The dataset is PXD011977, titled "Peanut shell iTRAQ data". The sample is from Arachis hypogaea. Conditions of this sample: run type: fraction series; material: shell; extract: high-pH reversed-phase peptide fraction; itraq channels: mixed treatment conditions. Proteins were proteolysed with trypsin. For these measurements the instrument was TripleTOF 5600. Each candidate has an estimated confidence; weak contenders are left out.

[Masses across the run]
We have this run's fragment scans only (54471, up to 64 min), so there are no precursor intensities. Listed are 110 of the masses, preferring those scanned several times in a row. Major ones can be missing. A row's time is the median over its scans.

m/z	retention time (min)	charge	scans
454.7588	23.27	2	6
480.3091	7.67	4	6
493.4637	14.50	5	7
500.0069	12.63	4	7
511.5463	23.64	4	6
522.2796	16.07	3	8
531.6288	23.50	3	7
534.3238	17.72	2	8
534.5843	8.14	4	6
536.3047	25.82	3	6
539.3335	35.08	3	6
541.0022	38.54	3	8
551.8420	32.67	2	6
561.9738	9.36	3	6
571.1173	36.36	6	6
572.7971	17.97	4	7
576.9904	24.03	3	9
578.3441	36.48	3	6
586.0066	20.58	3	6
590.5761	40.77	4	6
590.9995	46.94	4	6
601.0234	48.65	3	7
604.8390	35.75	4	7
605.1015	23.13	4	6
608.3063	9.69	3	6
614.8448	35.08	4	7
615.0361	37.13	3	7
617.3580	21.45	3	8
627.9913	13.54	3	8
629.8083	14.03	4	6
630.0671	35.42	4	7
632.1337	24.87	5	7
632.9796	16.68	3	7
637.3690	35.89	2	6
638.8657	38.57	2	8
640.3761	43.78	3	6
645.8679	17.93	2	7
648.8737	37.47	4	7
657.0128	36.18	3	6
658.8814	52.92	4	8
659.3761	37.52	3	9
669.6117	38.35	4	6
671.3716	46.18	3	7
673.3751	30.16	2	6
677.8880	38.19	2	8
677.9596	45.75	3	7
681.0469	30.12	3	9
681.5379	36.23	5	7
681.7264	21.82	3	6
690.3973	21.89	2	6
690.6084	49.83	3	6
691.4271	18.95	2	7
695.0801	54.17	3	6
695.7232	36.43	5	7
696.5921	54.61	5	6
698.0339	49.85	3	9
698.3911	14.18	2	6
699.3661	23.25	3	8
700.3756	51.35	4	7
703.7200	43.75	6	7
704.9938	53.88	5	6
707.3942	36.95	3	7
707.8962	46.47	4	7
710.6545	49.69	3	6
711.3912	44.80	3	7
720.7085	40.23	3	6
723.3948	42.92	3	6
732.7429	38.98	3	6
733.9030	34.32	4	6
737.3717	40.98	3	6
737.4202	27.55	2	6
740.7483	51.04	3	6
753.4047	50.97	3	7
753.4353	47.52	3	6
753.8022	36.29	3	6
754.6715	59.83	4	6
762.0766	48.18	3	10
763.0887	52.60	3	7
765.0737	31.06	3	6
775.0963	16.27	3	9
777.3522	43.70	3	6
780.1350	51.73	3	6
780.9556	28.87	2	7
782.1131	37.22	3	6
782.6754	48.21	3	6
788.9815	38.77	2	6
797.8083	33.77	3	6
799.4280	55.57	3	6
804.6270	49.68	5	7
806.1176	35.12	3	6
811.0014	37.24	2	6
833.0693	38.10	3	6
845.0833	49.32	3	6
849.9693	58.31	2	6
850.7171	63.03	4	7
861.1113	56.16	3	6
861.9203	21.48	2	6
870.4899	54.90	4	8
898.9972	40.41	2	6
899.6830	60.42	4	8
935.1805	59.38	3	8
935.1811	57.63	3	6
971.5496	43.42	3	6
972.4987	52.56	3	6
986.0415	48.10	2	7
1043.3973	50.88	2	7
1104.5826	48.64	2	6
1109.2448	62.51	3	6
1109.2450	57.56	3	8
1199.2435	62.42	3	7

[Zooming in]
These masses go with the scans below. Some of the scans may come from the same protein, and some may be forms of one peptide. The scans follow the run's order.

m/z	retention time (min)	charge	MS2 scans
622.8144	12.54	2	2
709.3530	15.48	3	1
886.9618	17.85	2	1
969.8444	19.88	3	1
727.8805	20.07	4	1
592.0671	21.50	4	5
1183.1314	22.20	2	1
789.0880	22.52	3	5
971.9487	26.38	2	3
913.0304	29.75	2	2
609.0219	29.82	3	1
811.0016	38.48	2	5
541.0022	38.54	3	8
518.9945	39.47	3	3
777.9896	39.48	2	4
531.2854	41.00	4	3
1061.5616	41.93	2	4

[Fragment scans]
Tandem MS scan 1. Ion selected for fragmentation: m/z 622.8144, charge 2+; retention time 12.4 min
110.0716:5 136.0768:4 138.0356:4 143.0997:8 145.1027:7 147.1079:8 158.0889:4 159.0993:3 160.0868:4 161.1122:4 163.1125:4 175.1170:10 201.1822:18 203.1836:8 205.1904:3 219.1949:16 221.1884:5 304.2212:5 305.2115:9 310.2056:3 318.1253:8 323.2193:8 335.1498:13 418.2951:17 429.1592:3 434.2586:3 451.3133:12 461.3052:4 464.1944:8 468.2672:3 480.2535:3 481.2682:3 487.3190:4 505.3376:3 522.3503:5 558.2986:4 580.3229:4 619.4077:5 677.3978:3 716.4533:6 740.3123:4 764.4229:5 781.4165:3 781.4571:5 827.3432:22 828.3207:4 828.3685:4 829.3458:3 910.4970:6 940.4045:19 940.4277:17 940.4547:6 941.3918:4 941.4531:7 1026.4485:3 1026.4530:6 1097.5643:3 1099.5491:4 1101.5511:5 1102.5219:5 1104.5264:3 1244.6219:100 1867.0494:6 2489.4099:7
Peak identities:
y1 175.1170
y2-NH3 318.1253
y2 335.1498
b1 418.2951
y3 464.1944
b2-H2O 487.3190
b2 505.3376
y5 740.3123
b4 781.4571
y6 827.3432
b5 910.4970
Leading candidate: [+304.2054]-ISFEEC[+57.0215]R 99%
From: Tyrosinase copper-binding domain-containing protein (Ahy_A03g010959, A0A445DP80)

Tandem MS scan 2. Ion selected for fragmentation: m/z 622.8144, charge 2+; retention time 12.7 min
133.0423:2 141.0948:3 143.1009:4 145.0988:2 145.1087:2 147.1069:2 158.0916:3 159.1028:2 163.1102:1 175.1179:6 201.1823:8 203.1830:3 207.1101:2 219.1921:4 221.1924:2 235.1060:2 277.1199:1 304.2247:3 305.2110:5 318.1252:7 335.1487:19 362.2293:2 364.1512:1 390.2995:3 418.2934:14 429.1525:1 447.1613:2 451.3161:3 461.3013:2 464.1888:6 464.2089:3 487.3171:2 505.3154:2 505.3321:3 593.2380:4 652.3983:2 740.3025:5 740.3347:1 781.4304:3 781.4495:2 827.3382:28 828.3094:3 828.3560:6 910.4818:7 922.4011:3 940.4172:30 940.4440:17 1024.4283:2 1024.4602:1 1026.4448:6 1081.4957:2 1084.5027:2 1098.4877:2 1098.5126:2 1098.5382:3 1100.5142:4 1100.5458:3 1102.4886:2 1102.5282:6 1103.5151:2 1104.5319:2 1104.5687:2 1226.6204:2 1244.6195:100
Same precursor as scan 1 and at about the same time. Recurring here: scan 1's b1, b2, b5, y1, y2, y3, y5 and y6.
Peak identities:
C(cam) immonium 133.0423
y1-NH3 158.0916
y1 175.1179
cleaved tag 305.2110
y2-NH3 318.1252
y2 335.1487
internal SFE 364.1512
a1 390.2995
b1 418.2934
y3-NH3 447.1613
y3 464.1888
b2-H2O 487.3171
b2 505.3321
y4 593.2380
b3 652.3983
y5 740.3025
b4 781.4304
y6 827.3382
b5 910.4818
precursor 1244.6195
Leading candidate: [+304.2054]-ISFEEC[+57.0215]R 99%
From: Tyrosinase copper-binding domain-containing protein (Ahy_A03g010959, A0A445DP80)

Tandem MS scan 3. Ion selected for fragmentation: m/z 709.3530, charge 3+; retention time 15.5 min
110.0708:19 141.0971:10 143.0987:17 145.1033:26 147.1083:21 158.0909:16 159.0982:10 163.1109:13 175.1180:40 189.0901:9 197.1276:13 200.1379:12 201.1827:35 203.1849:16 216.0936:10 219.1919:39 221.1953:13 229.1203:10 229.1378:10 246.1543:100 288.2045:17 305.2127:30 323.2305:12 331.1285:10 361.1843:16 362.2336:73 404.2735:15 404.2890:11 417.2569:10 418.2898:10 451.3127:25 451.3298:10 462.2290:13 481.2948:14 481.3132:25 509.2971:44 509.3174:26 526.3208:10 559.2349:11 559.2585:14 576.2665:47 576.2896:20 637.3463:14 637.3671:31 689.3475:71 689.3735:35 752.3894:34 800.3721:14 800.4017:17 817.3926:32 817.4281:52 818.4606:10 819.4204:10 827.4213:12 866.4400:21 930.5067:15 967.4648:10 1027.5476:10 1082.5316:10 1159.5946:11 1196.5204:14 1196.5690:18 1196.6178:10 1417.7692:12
Peak identities:
y1-NH3 158.0909
y1 175.1180
y2 246.1543
cleaved tag 305.2127
y3 361.1843
b1 362.2336
y4 462.2290
a2 481.3132
b2 509.2971
y5 576.2665
b3 637.3671
y6 689.3475
b4 752.3894
y14-H2O++ 800.3721
y7-NH3 800.4017
y7 817.4281
b5 866.4400
y8 930.5067
b6 967.4648
b8 1196.5690
Leading candidate: [+304.2054]-GFQDNTDNIQINTDAR 99%
From: pyridoxal 5'-phosphate synthase (Ahy_A08g041129, A0A445C1P8)

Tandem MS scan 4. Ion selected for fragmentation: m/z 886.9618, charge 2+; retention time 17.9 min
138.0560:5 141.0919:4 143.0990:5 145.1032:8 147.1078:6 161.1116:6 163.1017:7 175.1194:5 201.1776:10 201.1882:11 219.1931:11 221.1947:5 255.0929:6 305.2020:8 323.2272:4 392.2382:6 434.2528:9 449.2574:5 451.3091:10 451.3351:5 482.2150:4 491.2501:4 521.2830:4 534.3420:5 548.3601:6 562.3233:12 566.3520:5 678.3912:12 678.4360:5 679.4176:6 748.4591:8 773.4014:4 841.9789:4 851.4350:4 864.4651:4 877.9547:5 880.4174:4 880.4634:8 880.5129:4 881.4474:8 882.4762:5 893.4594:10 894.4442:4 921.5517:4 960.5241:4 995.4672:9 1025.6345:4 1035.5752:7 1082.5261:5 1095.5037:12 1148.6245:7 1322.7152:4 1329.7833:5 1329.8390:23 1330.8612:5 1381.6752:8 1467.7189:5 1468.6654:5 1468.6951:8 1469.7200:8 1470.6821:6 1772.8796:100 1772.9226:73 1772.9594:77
Peak identities:
y1 175.1194
b1 392.2382
b2 449.2574
y6 678.3912
precursor-H2O++ 877.9547
y8 880.4634
b6 893.4594
y9 995.4672
y10 1082.5261
b8 1095.5037
y13 1381.6752
b12-H2O 1467.7189
b12-NH3 1468.6654
Leading candidate: [+304.2054]-SGLESN[+0.9840]SDLGYGIR 55%
From: Protein KAKU4 (Ahy_B08g089639, A0A444XYE4), if the peptide is right

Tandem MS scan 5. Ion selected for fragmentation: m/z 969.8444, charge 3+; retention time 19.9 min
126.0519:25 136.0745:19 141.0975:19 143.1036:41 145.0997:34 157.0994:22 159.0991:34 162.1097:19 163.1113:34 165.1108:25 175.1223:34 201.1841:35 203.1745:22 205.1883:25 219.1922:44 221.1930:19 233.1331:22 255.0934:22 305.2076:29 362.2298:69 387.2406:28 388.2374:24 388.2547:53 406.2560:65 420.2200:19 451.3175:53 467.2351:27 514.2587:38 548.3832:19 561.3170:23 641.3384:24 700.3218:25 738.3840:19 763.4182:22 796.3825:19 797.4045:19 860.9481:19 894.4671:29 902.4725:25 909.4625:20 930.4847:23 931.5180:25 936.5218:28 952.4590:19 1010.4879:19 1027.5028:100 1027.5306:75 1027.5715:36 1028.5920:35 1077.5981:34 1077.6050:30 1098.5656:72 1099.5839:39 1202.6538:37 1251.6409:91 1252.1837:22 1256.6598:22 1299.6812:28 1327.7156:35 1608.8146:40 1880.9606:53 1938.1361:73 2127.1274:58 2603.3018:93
Peak identities:
Y immonium 136.0745
y1 175.1223
b1 406.2560
y4 561.3170
b9-H2O++ 641.3384
y16-NH3++ 796.3825
b14-H2O++ 860.9481
y8 930.4847
y9-NH3 1010.4879
y9 1027.5306
y10 1098.5656
b8 1202.6538
y24++ 1251.6409
y12 1256.6598
b9 1299.6812
y16 1608.8146
b16 1880.9606
y21 2127.1274
Leading candidate: [+304.2054]-TPYDRPAPPPPSASAAPPSANWLSR 90%
From: Protein KAKU4 (Ahy_B08g089639, A0A444XYE4)

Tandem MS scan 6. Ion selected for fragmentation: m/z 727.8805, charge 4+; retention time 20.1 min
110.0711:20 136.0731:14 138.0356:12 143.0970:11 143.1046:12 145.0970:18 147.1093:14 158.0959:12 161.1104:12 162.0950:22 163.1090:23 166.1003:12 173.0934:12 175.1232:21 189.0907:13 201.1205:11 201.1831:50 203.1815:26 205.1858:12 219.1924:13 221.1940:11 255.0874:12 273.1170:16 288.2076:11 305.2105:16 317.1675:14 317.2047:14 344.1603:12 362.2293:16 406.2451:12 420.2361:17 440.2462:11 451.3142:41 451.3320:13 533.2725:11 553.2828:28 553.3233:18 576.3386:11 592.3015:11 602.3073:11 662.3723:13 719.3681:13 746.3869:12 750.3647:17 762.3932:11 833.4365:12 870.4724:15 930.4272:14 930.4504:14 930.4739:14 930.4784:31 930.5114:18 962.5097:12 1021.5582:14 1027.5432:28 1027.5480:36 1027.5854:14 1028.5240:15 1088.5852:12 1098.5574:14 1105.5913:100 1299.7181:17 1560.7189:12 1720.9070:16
Peak identities:
Y immonium 136.0731
internal SAN 273.1170
cleaved tag 305.2105
y6 746.3869
y7 833.4365
y8 930.4784
y9 1027.5432
b7-NH3 1088.5852
y10 1098.5574
b7 1105.5913
b9 1299.7181
b14-H2O 1720.9070
Leading candidate: [+304.2054]-TPYDRPAPPPPSASAAPPSANWLSR isolated at M+1 85%
From: Protein KAKU4 (Ahy_B08g089639, A0A444XYE4)

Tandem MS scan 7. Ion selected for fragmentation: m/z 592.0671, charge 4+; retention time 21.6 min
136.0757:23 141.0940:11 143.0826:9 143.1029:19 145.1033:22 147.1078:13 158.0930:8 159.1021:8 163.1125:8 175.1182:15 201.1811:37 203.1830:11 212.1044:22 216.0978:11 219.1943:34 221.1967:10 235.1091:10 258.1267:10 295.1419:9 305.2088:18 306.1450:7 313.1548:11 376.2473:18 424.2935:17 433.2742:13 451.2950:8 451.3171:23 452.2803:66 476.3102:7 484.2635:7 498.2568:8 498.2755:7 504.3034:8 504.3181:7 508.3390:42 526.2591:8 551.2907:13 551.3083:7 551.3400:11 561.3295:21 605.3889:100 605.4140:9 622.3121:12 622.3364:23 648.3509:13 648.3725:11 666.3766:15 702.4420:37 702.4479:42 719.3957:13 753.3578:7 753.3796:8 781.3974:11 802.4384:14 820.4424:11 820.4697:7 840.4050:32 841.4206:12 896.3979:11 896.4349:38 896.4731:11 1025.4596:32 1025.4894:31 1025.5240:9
Peak identities:
internal TGG 216.0978
a1 424.2935
y1 451.3171
b1 452.2803
y2 508.3390
internal PNTGGV 526.2591
b2 551.3400
y3 605.3889
b3-H2O 648.3725
b3 666.3766
y4 702.4479
b4 781.3974
b5 896.4349
b6 1025.4596
Leading candidate: [+304.2054]-FVDDDEPNTGGVIPPGK[+304.2054] 99%
From: Photosystem II 22 kDa protein, chloroplastic (Ahy_Scaffold5g107771, A0A444WQ52)
Further peaks fit a co-eluting peptide: [+304.2054]-AGAGSATLSMAYAAAR, charge 3, m/z 591.65; its peaks: y1 175.1182, b3 504.3034, y5 551.2907, b4 561.3295, b6 719.3957, b7 820.4424, y8 840.4050

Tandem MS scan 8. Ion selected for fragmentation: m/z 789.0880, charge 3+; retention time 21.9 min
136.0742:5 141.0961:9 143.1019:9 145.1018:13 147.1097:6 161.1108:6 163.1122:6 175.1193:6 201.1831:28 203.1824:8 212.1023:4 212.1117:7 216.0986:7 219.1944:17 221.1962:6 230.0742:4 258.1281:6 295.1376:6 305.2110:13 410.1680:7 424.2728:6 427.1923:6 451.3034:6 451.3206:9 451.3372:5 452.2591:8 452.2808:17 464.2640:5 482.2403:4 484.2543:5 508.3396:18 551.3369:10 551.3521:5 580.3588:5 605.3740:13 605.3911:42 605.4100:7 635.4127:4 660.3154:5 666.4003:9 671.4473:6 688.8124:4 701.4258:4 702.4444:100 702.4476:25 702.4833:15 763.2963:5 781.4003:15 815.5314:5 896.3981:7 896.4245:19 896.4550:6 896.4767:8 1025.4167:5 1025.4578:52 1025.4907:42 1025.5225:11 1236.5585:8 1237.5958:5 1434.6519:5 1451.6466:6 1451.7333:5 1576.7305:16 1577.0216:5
The same neutral mass as scan 7, at another charge and at about the same time. Recurring here: scan 7's b2, b4, b5, b6, y1, y2, y3 and y4.
Peak identities:
internal PN 212.1023
internal NT 216.0986
cleaved tag 305.2110
internal PNTGG 427.1923
y1 451.3206
b1 452.2808
y2 508.3396
b2 551.3521
y3 605.3911
y4 702.4444
b4 781.4003
y5 815.5314
b5 896.4245
b6 1025.4578
b8 1236.5585
b11-NH3 1434.6519
b11 1451.6466
Leading candidate: [+304.2054]-FVDDDEPNTGGVIPPGK[+304.2054] 99%
From: Photosystem II 22 kDa protein, chloroplastic (Ahy_Scaffold5g107771, A0A444WQ52)

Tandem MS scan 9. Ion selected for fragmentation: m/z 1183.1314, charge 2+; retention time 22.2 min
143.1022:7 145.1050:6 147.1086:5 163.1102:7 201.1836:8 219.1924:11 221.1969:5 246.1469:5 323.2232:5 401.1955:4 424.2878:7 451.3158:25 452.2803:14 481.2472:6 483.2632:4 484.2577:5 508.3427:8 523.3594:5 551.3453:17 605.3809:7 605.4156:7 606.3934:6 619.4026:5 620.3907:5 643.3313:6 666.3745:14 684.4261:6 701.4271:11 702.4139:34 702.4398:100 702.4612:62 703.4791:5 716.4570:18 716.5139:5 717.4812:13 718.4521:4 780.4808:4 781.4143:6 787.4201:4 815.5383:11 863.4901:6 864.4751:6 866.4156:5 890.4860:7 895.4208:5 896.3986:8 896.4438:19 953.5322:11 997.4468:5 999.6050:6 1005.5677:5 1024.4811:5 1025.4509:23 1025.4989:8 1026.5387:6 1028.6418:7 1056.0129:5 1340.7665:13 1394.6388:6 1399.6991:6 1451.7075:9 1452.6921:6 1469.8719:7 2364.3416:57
The same neutral mass as scan 8, in a different charge state and at about the same time. The peaks in common include that scan's b2, b4, b5, y1, y2, y3, y4 and y5.
Peak identities:
a1 424.2878
y1 451.3158
b1 452.2803
y2 508.3427
a2 523.3594
b2 551.3453
y3 605.3809
b3 666.3745
y4 702.4398
b4 781.4143
y5 815.5383
b5 896.4438
y8 1028.6418
y11 1340.7665
b10 1394.6388
Leading candidate: [+304.2054]-FVDDDEPNTGGVIPPGK[+304.2054] 99%
From: Photosystem II 22 kDa protein, chloroplastic (Ahy_Scaffold5g107771, A0A444WQ52)

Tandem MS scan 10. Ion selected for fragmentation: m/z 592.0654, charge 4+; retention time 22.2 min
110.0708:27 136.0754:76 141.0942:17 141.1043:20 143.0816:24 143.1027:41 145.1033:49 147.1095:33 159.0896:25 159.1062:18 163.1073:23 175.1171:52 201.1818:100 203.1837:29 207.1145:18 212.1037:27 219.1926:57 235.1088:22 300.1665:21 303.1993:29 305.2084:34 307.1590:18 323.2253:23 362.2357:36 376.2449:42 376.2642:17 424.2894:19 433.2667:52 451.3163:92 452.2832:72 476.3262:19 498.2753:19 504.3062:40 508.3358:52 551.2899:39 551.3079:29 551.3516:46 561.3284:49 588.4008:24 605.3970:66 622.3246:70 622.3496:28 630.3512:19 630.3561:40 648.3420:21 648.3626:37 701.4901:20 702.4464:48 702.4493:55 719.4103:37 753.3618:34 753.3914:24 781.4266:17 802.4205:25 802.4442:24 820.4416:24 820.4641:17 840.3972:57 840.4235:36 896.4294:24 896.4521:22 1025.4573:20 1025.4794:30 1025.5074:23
Same precursor as scan 7. The peaks in common include that scan's b1, b2, b5, b6, y1, y2, y3 and y4.
Peak identities:
y3++ 303.1993
a1 424.2894
y1 451.3163
b1 452.2832
y2 508.3358
b2 551.3516
y3 605.3970
b3-H2O 648.3626
y4 702.4464
b5 896.4294
b6 1025.4794
Leading candidate: [+304.2054]-FVDDDEPNTGGVIPPGK[+304.2054] 99%
From: Photosystem II 22 kDa protein, chloroplastic (Ahy_Scaffold5g107771, A0A444WQ52)

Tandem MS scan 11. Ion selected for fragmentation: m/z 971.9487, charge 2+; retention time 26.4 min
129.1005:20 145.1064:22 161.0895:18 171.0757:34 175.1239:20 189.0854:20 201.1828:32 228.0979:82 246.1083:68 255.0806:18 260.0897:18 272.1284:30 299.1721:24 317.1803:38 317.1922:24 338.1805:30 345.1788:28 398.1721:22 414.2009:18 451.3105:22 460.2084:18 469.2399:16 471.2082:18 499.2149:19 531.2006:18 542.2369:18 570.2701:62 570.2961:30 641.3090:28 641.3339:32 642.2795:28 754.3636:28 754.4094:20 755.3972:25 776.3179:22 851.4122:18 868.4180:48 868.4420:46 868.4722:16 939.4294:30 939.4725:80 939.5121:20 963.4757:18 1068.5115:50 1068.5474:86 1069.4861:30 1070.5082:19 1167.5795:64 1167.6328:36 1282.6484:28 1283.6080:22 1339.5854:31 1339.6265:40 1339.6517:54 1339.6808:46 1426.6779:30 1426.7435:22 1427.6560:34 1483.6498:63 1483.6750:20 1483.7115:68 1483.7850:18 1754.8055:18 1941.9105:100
Peak identities:
a2 161.0895
b2-H2O 171.0757
b2 189.0854
b3-H2O 228.0979
b3 246.1083
internal DGS 260.0897
internal ANL 299.1721
a4 317.1803
y2 338.1805
b4 345.1788
internal VEAN 414.2009
b5 460.2084
b6-H2O 499.2149
y4 570.2701
y5 641.3090
b9 776.3179
y7-NH3 851.4122
y7 868.4420
y8 939.4725
y9 1068.5115
y10 1167.5795
y12 1339.6265
y13 1426.6779
y14 1483.6750
y17 1754.8055
Leading candidate: STGVDGSGDVEANLATMYR 99%
From: Tyrosinase copper-binding domain-containing protein (Ahy_A03g010959, A0A445DP80)

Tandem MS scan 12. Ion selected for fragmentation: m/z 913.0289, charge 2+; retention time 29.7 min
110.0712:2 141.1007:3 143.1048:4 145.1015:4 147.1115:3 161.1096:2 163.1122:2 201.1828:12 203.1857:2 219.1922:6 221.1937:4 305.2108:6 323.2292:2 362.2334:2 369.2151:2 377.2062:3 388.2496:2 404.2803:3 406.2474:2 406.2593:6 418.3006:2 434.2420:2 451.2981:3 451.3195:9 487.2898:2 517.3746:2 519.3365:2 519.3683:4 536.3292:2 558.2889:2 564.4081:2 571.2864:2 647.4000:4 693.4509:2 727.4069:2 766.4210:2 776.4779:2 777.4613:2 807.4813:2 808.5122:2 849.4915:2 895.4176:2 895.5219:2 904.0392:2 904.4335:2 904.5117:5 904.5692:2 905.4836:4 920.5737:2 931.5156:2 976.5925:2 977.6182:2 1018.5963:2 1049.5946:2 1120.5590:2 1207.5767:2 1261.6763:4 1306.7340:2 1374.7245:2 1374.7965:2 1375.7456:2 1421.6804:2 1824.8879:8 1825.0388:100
Peak identities:
cleaved tag 305.2108
b1 406.2593
y1 451.3195
b2 519.3365
y2 564.4081
b3 647.4000
y3 693.4509
y4 807.4813
precursor-H2O++ 904.0392
precursor-NH3++ 904.5117
b5 905.4836
y5 920.5737
y6 1049.5946
b8 1261.6763
y8 1306.7340
b9 1374.7245
precursor 1825.0388
Leading candidate: [+304.2054]-TIQEEINELK[+304.2054] 99%
From: DUF4079 domain-containing protein (Ahy_A02g009710, A0A445EHU3)

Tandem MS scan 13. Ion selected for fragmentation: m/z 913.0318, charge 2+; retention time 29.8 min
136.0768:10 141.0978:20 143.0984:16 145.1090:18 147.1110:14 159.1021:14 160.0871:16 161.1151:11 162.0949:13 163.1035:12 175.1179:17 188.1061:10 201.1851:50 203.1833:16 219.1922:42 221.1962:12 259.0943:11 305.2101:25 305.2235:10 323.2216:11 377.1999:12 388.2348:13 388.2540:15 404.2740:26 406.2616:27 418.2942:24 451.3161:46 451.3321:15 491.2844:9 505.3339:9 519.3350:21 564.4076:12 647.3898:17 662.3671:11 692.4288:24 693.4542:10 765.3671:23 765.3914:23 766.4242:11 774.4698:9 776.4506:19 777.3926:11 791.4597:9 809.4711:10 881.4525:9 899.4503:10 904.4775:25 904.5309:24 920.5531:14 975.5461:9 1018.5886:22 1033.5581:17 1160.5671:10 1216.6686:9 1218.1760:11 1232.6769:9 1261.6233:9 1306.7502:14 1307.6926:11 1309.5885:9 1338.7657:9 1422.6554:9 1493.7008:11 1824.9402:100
Same precursor as scan 12 and at about the same time. Shared peaks include that scan's b1, b2, y1, y2, y3 and y8.
Peak identities:
b1 406.2616
y1 451.3161
b2 519.3350
y2 564.4076
y3 693.4542
b4 776.4506
precursor-NH3++ 904.5309
b6 1018.5886
y8 1306.7502
Leading candidate: [+304.2054]-TIQEEINELK[+304.2054] 99%
From: DUF4079 domain-containing protein (Ahy_A02g009710, A0A445EHU3)

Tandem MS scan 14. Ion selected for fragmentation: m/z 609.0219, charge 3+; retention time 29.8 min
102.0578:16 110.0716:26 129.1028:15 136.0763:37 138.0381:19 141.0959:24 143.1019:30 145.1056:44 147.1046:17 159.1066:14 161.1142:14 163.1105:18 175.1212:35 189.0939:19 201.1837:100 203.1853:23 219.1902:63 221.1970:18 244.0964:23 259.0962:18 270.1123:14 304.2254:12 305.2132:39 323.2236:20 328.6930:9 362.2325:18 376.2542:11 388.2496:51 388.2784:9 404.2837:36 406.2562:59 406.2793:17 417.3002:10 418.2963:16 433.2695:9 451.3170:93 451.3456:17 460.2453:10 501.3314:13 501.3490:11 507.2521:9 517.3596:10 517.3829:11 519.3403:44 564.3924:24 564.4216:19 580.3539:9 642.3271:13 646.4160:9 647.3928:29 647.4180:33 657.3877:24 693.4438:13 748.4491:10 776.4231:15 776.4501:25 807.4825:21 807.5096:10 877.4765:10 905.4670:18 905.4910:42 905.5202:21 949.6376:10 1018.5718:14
The same neutral mass as scan 12, in a different charge state and at about the same time. The peaks in common include that scan's b1, b2, b3, b5, y1, y3 and y4.
Peak identities:
cleaved tag 305.2132
b1 406.2562
y1 451.3170
b2-H2O 501.3314
b2 519.3403
y2 564.3924
b3 647.3928
y3 693.4438
a4 748.4491
b4 776.4501
y4 807.4825
b5 905.4910
b6 1018.5718
Leading candidate: [+304.2054]-TIQEEINELK[+304.2054] 99%
From: DUF4079 domain-containing protein (Ahy_A02g009710, A0A445EHU3)

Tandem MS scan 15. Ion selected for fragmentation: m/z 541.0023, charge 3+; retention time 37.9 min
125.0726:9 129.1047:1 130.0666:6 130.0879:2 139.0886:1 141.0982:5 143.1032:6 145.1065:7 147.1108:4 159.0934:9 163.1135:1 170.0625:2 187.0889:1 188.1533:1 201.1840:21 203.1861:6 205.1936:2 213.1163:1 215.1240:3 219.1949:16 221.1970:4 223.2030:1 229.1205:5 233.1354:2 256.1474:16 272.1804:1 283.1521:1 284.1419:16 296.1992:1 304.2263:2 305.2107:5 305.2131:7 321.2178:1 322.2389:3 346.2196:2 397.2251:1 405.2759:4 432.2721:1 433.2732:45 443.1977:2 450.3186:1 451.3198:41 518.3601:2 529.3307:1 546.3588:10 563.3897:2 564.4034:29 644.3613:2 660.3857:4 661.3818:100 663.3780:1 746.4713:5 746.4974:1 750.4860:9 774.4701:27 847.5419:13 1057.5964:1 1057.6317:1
Peak identities:
W immonium 159.0934
internal LD 229.1205
internal PW-CO 256.1474
internal PW 284.1419
cleaved tag 305.2131
internal LPW 397.2251
a1 405.2759
b1 433.2732
y1 451.3198
a2 518.3601
b2-NH3 529.3307
b2 546.3588
y2 564.4034
b3-NH3 644.3613
b3 661.3818
a4 746.4713
y3 750.4860
b4 774.4701
y4 847.5419
b6 1057.5964
y6-H2O 1057.6317
Leading candidate: [+304.2054]-QLDLPWLK[+304.2054] 99%
From: Tyrosinase copper-binding domain-containing protein (Ahy_A03g010959, A0A445DP80)

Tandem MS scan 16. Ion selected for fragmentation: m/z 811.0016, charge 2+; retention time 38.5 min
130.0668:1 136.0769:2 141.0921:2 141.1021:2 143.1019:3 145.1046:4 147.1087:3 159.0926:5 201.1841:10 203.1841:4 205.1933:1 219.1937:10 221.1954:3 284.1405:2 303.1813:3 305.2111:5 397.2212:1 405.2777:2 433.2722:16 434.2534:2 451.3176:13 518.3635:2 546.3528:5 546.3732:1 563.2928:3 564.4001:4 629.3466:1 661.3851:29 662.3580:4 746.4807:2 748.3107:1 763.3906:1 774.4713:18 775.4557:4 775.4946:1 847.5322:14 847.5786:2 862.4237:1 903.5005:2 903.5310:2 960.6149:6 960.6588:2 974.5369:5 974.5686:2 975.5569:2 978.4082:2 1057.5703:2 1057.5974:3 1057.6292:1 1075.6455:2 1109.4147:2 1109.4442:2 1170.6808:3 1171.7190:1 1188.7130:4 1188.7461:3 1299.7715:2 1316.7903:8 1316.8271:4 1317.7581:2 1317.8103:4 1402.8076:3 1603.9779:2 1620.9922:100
Same neutral mass as scan 15, at another charge. Shared peaks include that scan's b1, b2, b3, b4, b6, y1, y2 and y4.
Peak identities:
W immonium 159.0926
cleaved tag 305.2111
internal LPW 397.2212
a1 405.2777
b1 433.2722
y1 451.3176
a2 518.3635
b2 546.3528
y2 564.4001
b3 661.3851
b4 774.4713
y4 847.5322
y5 960.6149
b6 1057.5974
y6-H2O 1057.6292
y6 1075.6455
b7 1170.6808
y7-NH3 1171.7190
y7 1188.7130
precursor 1620.9922
Leading candidate: [+304.2054]-QLDLPWLK[+304.2054] 99%
From: Tyrosinase copper-binding domain-containing protein (Ahy_A03g010959, A0A445DP80)

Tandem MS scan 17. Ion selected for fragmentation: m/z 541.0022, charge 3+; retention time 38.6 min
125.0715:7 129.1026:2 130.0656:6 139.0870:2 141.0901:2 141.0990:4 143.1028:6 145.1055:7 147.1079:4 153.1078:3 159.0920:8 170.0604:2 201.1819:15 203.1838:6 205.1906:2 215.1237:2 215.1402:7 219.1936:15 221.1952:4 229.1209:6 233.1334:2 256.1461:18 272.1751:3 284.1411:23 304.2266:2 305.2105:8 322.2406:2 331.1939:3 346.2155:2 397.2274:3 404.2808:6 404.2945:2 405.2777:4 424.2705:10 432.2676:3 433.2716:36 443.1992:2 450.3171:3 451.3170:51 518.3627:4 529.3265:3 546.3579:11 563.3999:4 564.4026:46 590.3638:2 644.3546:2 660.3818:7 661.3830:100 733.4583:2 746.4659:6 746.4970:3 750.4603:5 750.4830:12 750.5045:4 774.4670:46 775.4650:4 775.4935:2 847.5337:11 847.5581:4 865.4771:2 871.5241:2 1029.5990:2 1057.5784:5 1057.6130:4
The same precursor as scan 15. Recurring here: scan 15's b1, b2, b3, b4, y1, y2, y3 and y4.
Peak identities:
W immonium 159.0920
internal PW-CO 256.1461
internal PW 284.1411
cleaved tag 305.2105
a1 405.2777
y4++ 424.2705
b1 433.2716
y1 451.3170
a2 518.3627
b2-NH3 529.3265
b2 546.3579
y2 564.4026
b3-NH3 644.3546
b3 661.3830
y3-NH3 733.4583
y3 750.4830
b4 774.4670
b4 M+1 775.4650
y4 847.5337
b5 871.5241
Leading candidate: [+304.2054]-QLDLPWLK[+304.2054] 99%
From: Tyrosinase copper-binding domain-containing protein (Ahy_A03g010959, A0A445DP80)

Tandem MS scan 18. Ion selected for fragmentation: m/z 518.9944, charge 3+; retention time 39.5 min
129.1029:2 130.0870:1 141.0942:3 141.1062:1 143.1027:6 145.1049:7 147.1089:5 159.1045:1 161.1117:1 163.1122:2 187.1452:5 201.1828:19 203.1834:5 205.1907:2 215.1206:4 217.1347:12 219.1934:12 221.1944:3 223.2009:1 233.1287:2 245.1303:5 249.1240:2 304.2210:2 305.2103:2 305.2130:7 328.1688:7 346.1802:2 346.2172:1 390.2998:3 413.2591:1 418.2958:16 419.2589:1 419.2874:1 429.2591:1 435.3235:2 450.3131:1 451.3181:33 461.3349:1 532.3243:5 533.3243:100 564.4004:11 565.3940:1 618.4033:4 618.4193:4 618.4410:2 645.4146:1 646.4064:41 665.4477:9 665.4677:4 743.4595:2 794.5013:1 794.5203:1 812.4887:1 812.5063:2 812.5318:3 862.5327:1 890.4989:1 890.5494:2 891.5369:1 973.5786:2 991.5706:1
Peak identities:
internal PF-CO 217.1347
internal PF 245.1303
internal FT 249.1240
cleaved tag 305.2130
a1 390.2998
b1 418.2958
y1 451.3181
b2 533.3243
y2 564.4004
b3 646.4064
y3 665.4477
b4 743.4595
y4-H2O 794.5013
b6 991.5706
Leading candidate: [+304.2054]-LDLPFTLK[+304.2054] 99%
From: Tyrosinase copper-binding domain-containing protein (Ahy_A03g010959, A0A445DP80)

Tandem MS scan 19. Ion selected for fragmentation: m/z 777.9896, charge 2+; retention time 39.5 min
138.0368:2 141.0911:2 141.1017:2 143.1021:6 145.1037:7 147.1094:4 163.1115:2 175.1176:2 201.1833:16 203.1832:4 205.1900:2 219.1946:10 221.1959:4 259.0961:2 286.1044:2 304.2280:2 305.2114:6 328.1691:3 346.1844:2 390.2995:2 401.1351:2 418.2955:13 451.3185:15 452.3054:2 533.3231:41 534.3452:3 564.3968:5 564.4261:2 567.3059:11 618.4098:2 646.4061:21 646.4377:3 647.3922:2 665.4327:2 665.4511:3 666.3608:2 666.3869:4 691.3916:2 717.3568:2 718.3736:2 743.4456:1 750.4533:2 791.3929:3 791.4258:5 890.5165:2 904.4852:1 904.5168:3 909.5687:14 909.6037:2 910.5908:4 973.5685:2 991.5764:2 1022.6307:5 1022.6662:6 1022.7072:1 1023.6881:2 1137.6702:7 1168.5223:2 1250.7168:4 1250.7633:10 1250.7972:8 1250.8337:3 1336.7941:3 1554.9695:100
The same neutral mass as scan 18, at another charge and at about the same time. Shared peaks include scan 18's b1, b2, b3, b4, b6, y1, y2 and y3.
Peak identities:
cleaved tag 305.2114
a1 390.2995
b1 418.2955
y1 451.3185
b2 533.3231
y2 564.3968
a3 618.4098
b3 646.4061
y3 665.4511
b4 743.4456
b5 890.5165
y5 909.5687
b6-H2O 973.5685
b6 991.5764
y6 1022.6662
y7 1137.6702
precursor 1554.9695
Leading candidate: [+304.2054]-LDLPFTLK[+304.2054] 99%
From: Tyrosinase copper-binding domain-containing protein (Ahy_A03g010959, A0A445DP80)

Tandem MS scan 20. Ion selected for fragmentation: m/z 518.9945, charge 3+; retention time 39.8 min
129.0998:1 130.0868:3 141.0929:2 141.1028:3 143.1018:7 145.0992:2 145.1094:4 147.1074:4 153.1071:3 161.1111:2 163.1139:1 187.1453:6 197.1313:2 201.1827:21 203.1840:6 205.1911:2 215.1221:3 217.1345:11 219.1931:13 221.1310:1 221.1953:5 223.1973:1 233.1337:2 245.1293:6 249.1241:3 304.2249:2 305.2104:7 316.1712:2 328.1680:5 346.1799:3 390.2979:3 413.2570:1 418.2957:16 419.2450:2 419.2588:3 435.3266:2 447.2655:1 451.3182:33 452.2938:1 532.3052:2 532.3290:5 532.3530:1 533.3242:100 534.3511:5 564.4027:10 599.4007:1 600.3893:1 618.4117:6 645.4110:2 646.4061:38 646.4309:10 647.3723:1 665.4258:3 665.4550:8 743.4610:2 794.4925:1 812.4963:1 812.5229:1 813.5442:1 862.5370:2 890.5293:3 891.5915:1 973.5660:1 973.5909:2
Same precursor as scan 18 and at about the same time. The peaks in common include scan 18's b1, b2, b3, b4, y1, y2 and y3.
Peak identities:
internal PF-CO 217.1345
internal PF 245.1293
internal FT 249.1241
cleaved tag 305.2104
a1 390.2979
b1 418.2957
y1 451.3182
b2 533.3242
y2 564.4027
a3 618.4117
b3 646.4061
y3 665.4550
b4 743.4610
y4 812.5229
a5 862.5370
b5 890.5293
b6-H2O 973.5660
Leading candidate: [+304.2054]-LDLPFTLK[+304.2054] 99%
From: Tyrosinase copper-binding domain-containing protein (Ahy_A03g010959, A0A445DP80)

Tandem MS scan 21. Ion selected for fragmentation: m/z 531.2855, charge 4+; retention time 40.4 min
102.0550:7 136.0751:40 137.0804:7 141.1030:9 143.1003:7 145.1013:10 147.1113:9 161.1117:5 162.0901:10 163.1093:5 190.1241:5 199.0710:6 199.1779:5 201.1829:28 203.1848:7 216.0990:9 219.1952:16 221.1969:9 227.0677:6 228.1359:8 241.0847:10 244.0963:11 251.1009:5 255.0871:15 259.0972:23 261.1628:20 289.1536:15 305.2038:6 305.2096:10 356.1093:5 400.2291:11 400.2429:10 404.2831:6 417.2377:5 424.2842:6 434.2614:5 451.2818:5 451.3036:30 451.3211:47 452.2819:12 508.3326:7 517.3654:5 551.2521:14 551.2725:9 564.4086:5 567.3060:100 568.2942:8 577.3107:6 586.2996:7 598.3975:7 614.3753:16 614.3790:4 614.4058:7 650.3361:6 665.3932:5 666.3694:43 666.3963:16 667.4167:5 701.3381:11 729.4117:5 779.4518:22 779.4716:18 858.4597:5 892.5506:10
Peak identities:
E immonium 102.0550
Y immonium 136.0751
Y immonium M+1 137.0804
a1 424.2842
y1 451.3211
b1 452.2819
b2 567.3060
y2 614.3790
b3 666.3694
y3 729.4117
b4 779.4518
y4 858.4597
b5 892.5506
Leading candidate: [+304.2054]-FDVLINEEEDYK[+304.2054] 99%
From: Tyrosinase copper-binding domain-containing protein (Ahy_A03g010959, A0A445DP80)

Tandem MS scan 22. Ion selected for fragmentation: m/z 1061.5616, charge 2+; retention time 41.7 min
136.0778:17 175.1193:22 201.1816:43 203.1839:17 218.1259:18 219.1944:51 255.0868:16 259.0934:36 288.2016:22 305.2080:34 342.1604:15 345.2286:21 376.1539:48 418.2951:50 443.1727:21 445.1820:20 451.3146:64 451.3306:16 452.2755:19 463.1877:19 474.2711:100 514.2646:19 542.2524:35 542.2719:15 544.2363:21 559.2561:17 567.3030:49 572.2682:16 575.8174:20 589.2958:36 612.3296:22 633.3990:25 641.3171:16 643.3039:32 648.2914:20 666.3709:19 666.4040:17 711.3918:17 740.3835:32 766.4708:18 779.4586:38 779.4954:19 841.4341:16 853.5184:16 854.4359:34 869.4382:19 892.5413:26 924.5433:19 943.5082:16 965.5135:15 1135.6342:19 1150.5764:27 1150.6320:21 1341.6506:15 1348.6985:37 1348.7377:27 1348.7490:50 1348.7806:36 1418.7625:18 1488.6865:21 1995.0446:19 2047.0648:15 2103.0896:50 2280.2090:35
Same neutral mass as scan 21, at another charge. Recurring here: that scan's b1, b2, b3, b4, b5 and y1.
Peak identities:
Y immonium 136.0778
cleaved tag 305.2080
y1 451.3146
b1 452.2755
b2 567.3030
b3 666.3709
y3-H2O 711.3918
b4 779.4586
y4-NH3 841.4341
b5 892.5413
b7 1135.6342
Leading candidate: [+304.2054]-FDVLINEEEDYK[+304.2054] 99%
From: Tyrosinase copper-binding domain-containing protein (Ahy_A03g010959, A0A445DP80)

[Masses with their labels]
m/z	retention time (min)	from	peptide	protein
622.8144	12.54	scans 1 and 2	[+304.2054]-ISFEEC[+57.0215]R	Tyrosinase copper-binding domain-containing protein (A0A445DP80)
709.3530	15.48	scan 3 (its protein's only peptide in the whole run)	[+304.2054]-GFQDNTDNIQINTDAR	pyridoxal 5'-phosphate synthase (A0A445C1P8) (rests on one peptide)
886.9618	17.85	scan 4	[+304.2054]-SGLESN[+0.9840]SDLGYGIR (uncertain)	Protein KAKU4 (A0A444XYE4), if the peptide is right
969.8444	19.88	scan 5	[+304.2054]-TPYDRPAPPPPSASAAPPSANWLSR	Protein KAKU4 (A0A444XYE4)
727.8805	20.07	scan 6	[+304.2054]-TPYDRPAPPPPSASAAPPSANWLSR isolated at M+1	Protein KAKU4 (A0A444XYE4)
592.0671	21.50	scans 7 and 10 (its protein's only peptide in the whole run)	[+304.2054]-FVDDDEPNTGGVIPPGK[+304.2054]	Photosystem II 22 kDa protein, chloroplastic (A0A444WQ52) (rests on one peptide)
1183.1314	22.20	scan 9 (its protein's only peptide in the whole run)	[+304.2054]-FVDDDEPNTGGVIPPGK[+304.2054]	Photosystem II 22 kDa protein, chloroplastic (A0A444WQ52) (rests on one peptide)
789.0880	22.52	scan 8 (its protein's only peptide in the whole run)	[+304.2054]-FVDDDEPNTGGVIPPGK[+304.2054]	Photosystem II 22 kDa protein, chloroplastic (A0A444WQ52) (rests on one peptide)
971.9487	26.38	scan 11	STGVDGSGDVEANLATMYR	Tyrosinase copper-binding domain-containing protein (A0A445DP80)
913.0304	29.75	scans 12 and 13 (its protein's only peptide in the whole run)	[+304.2054]-TIQEEINELK[+304.2054]	DUF4079 domain-containing protein (A0A445EHU3) (rests on one peptide)
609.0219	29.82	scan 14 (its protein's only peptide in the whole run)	[+304.2054]-TIQEEINELK[+304.2054]	DUF4079 domain-containing protein (A0A445EHU3) (rests on one peptide)
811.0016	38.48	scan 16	[+304.2054]-QLDLPWLK[+304.2054]	Tyrosinase copper-binding domain-containing protein (A0A445DP80)
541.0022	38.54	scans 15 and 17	[+304.2054]-QLDLPWLK[+304.2054]	Tyrosinase copper-binding domain-containing protein (A0A445DP80)
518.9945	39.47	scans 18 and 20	[+304.2054]-LDLPFTLK[+304.2054]	Tyrosinase copper-binding domain-containing protein (A0A445DP80)
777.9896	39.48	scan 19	[+304.2054]-LDLPFTLK[+304.2054]	Tyrosinase copper-binding domain-containing protein (A0A445DP80)
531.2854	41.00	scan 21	[+304.2054]-FDVLINEEEDYK[+304.2054]	Tyrosinase copper-binding domain-containing protein (A0A445DP80)
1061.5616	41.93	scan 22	[+304.2054]-FDVLINEEEDYK[+304.2054]	Tyrosinase copper-binding domain-containing protein (A0A445DP80)

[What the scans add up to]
- Scans 1, 2, 11, 15, 16, 17, 18, 19, 20, 21 and 22: 5 peptides of Tyrosinase copper-binding domain-containing protein (Ahy_A03g010959, A0A445DP80). These scans cover residues 264-282, 411-418, 438-445, 486-497 and 565-571 of its 573 residues.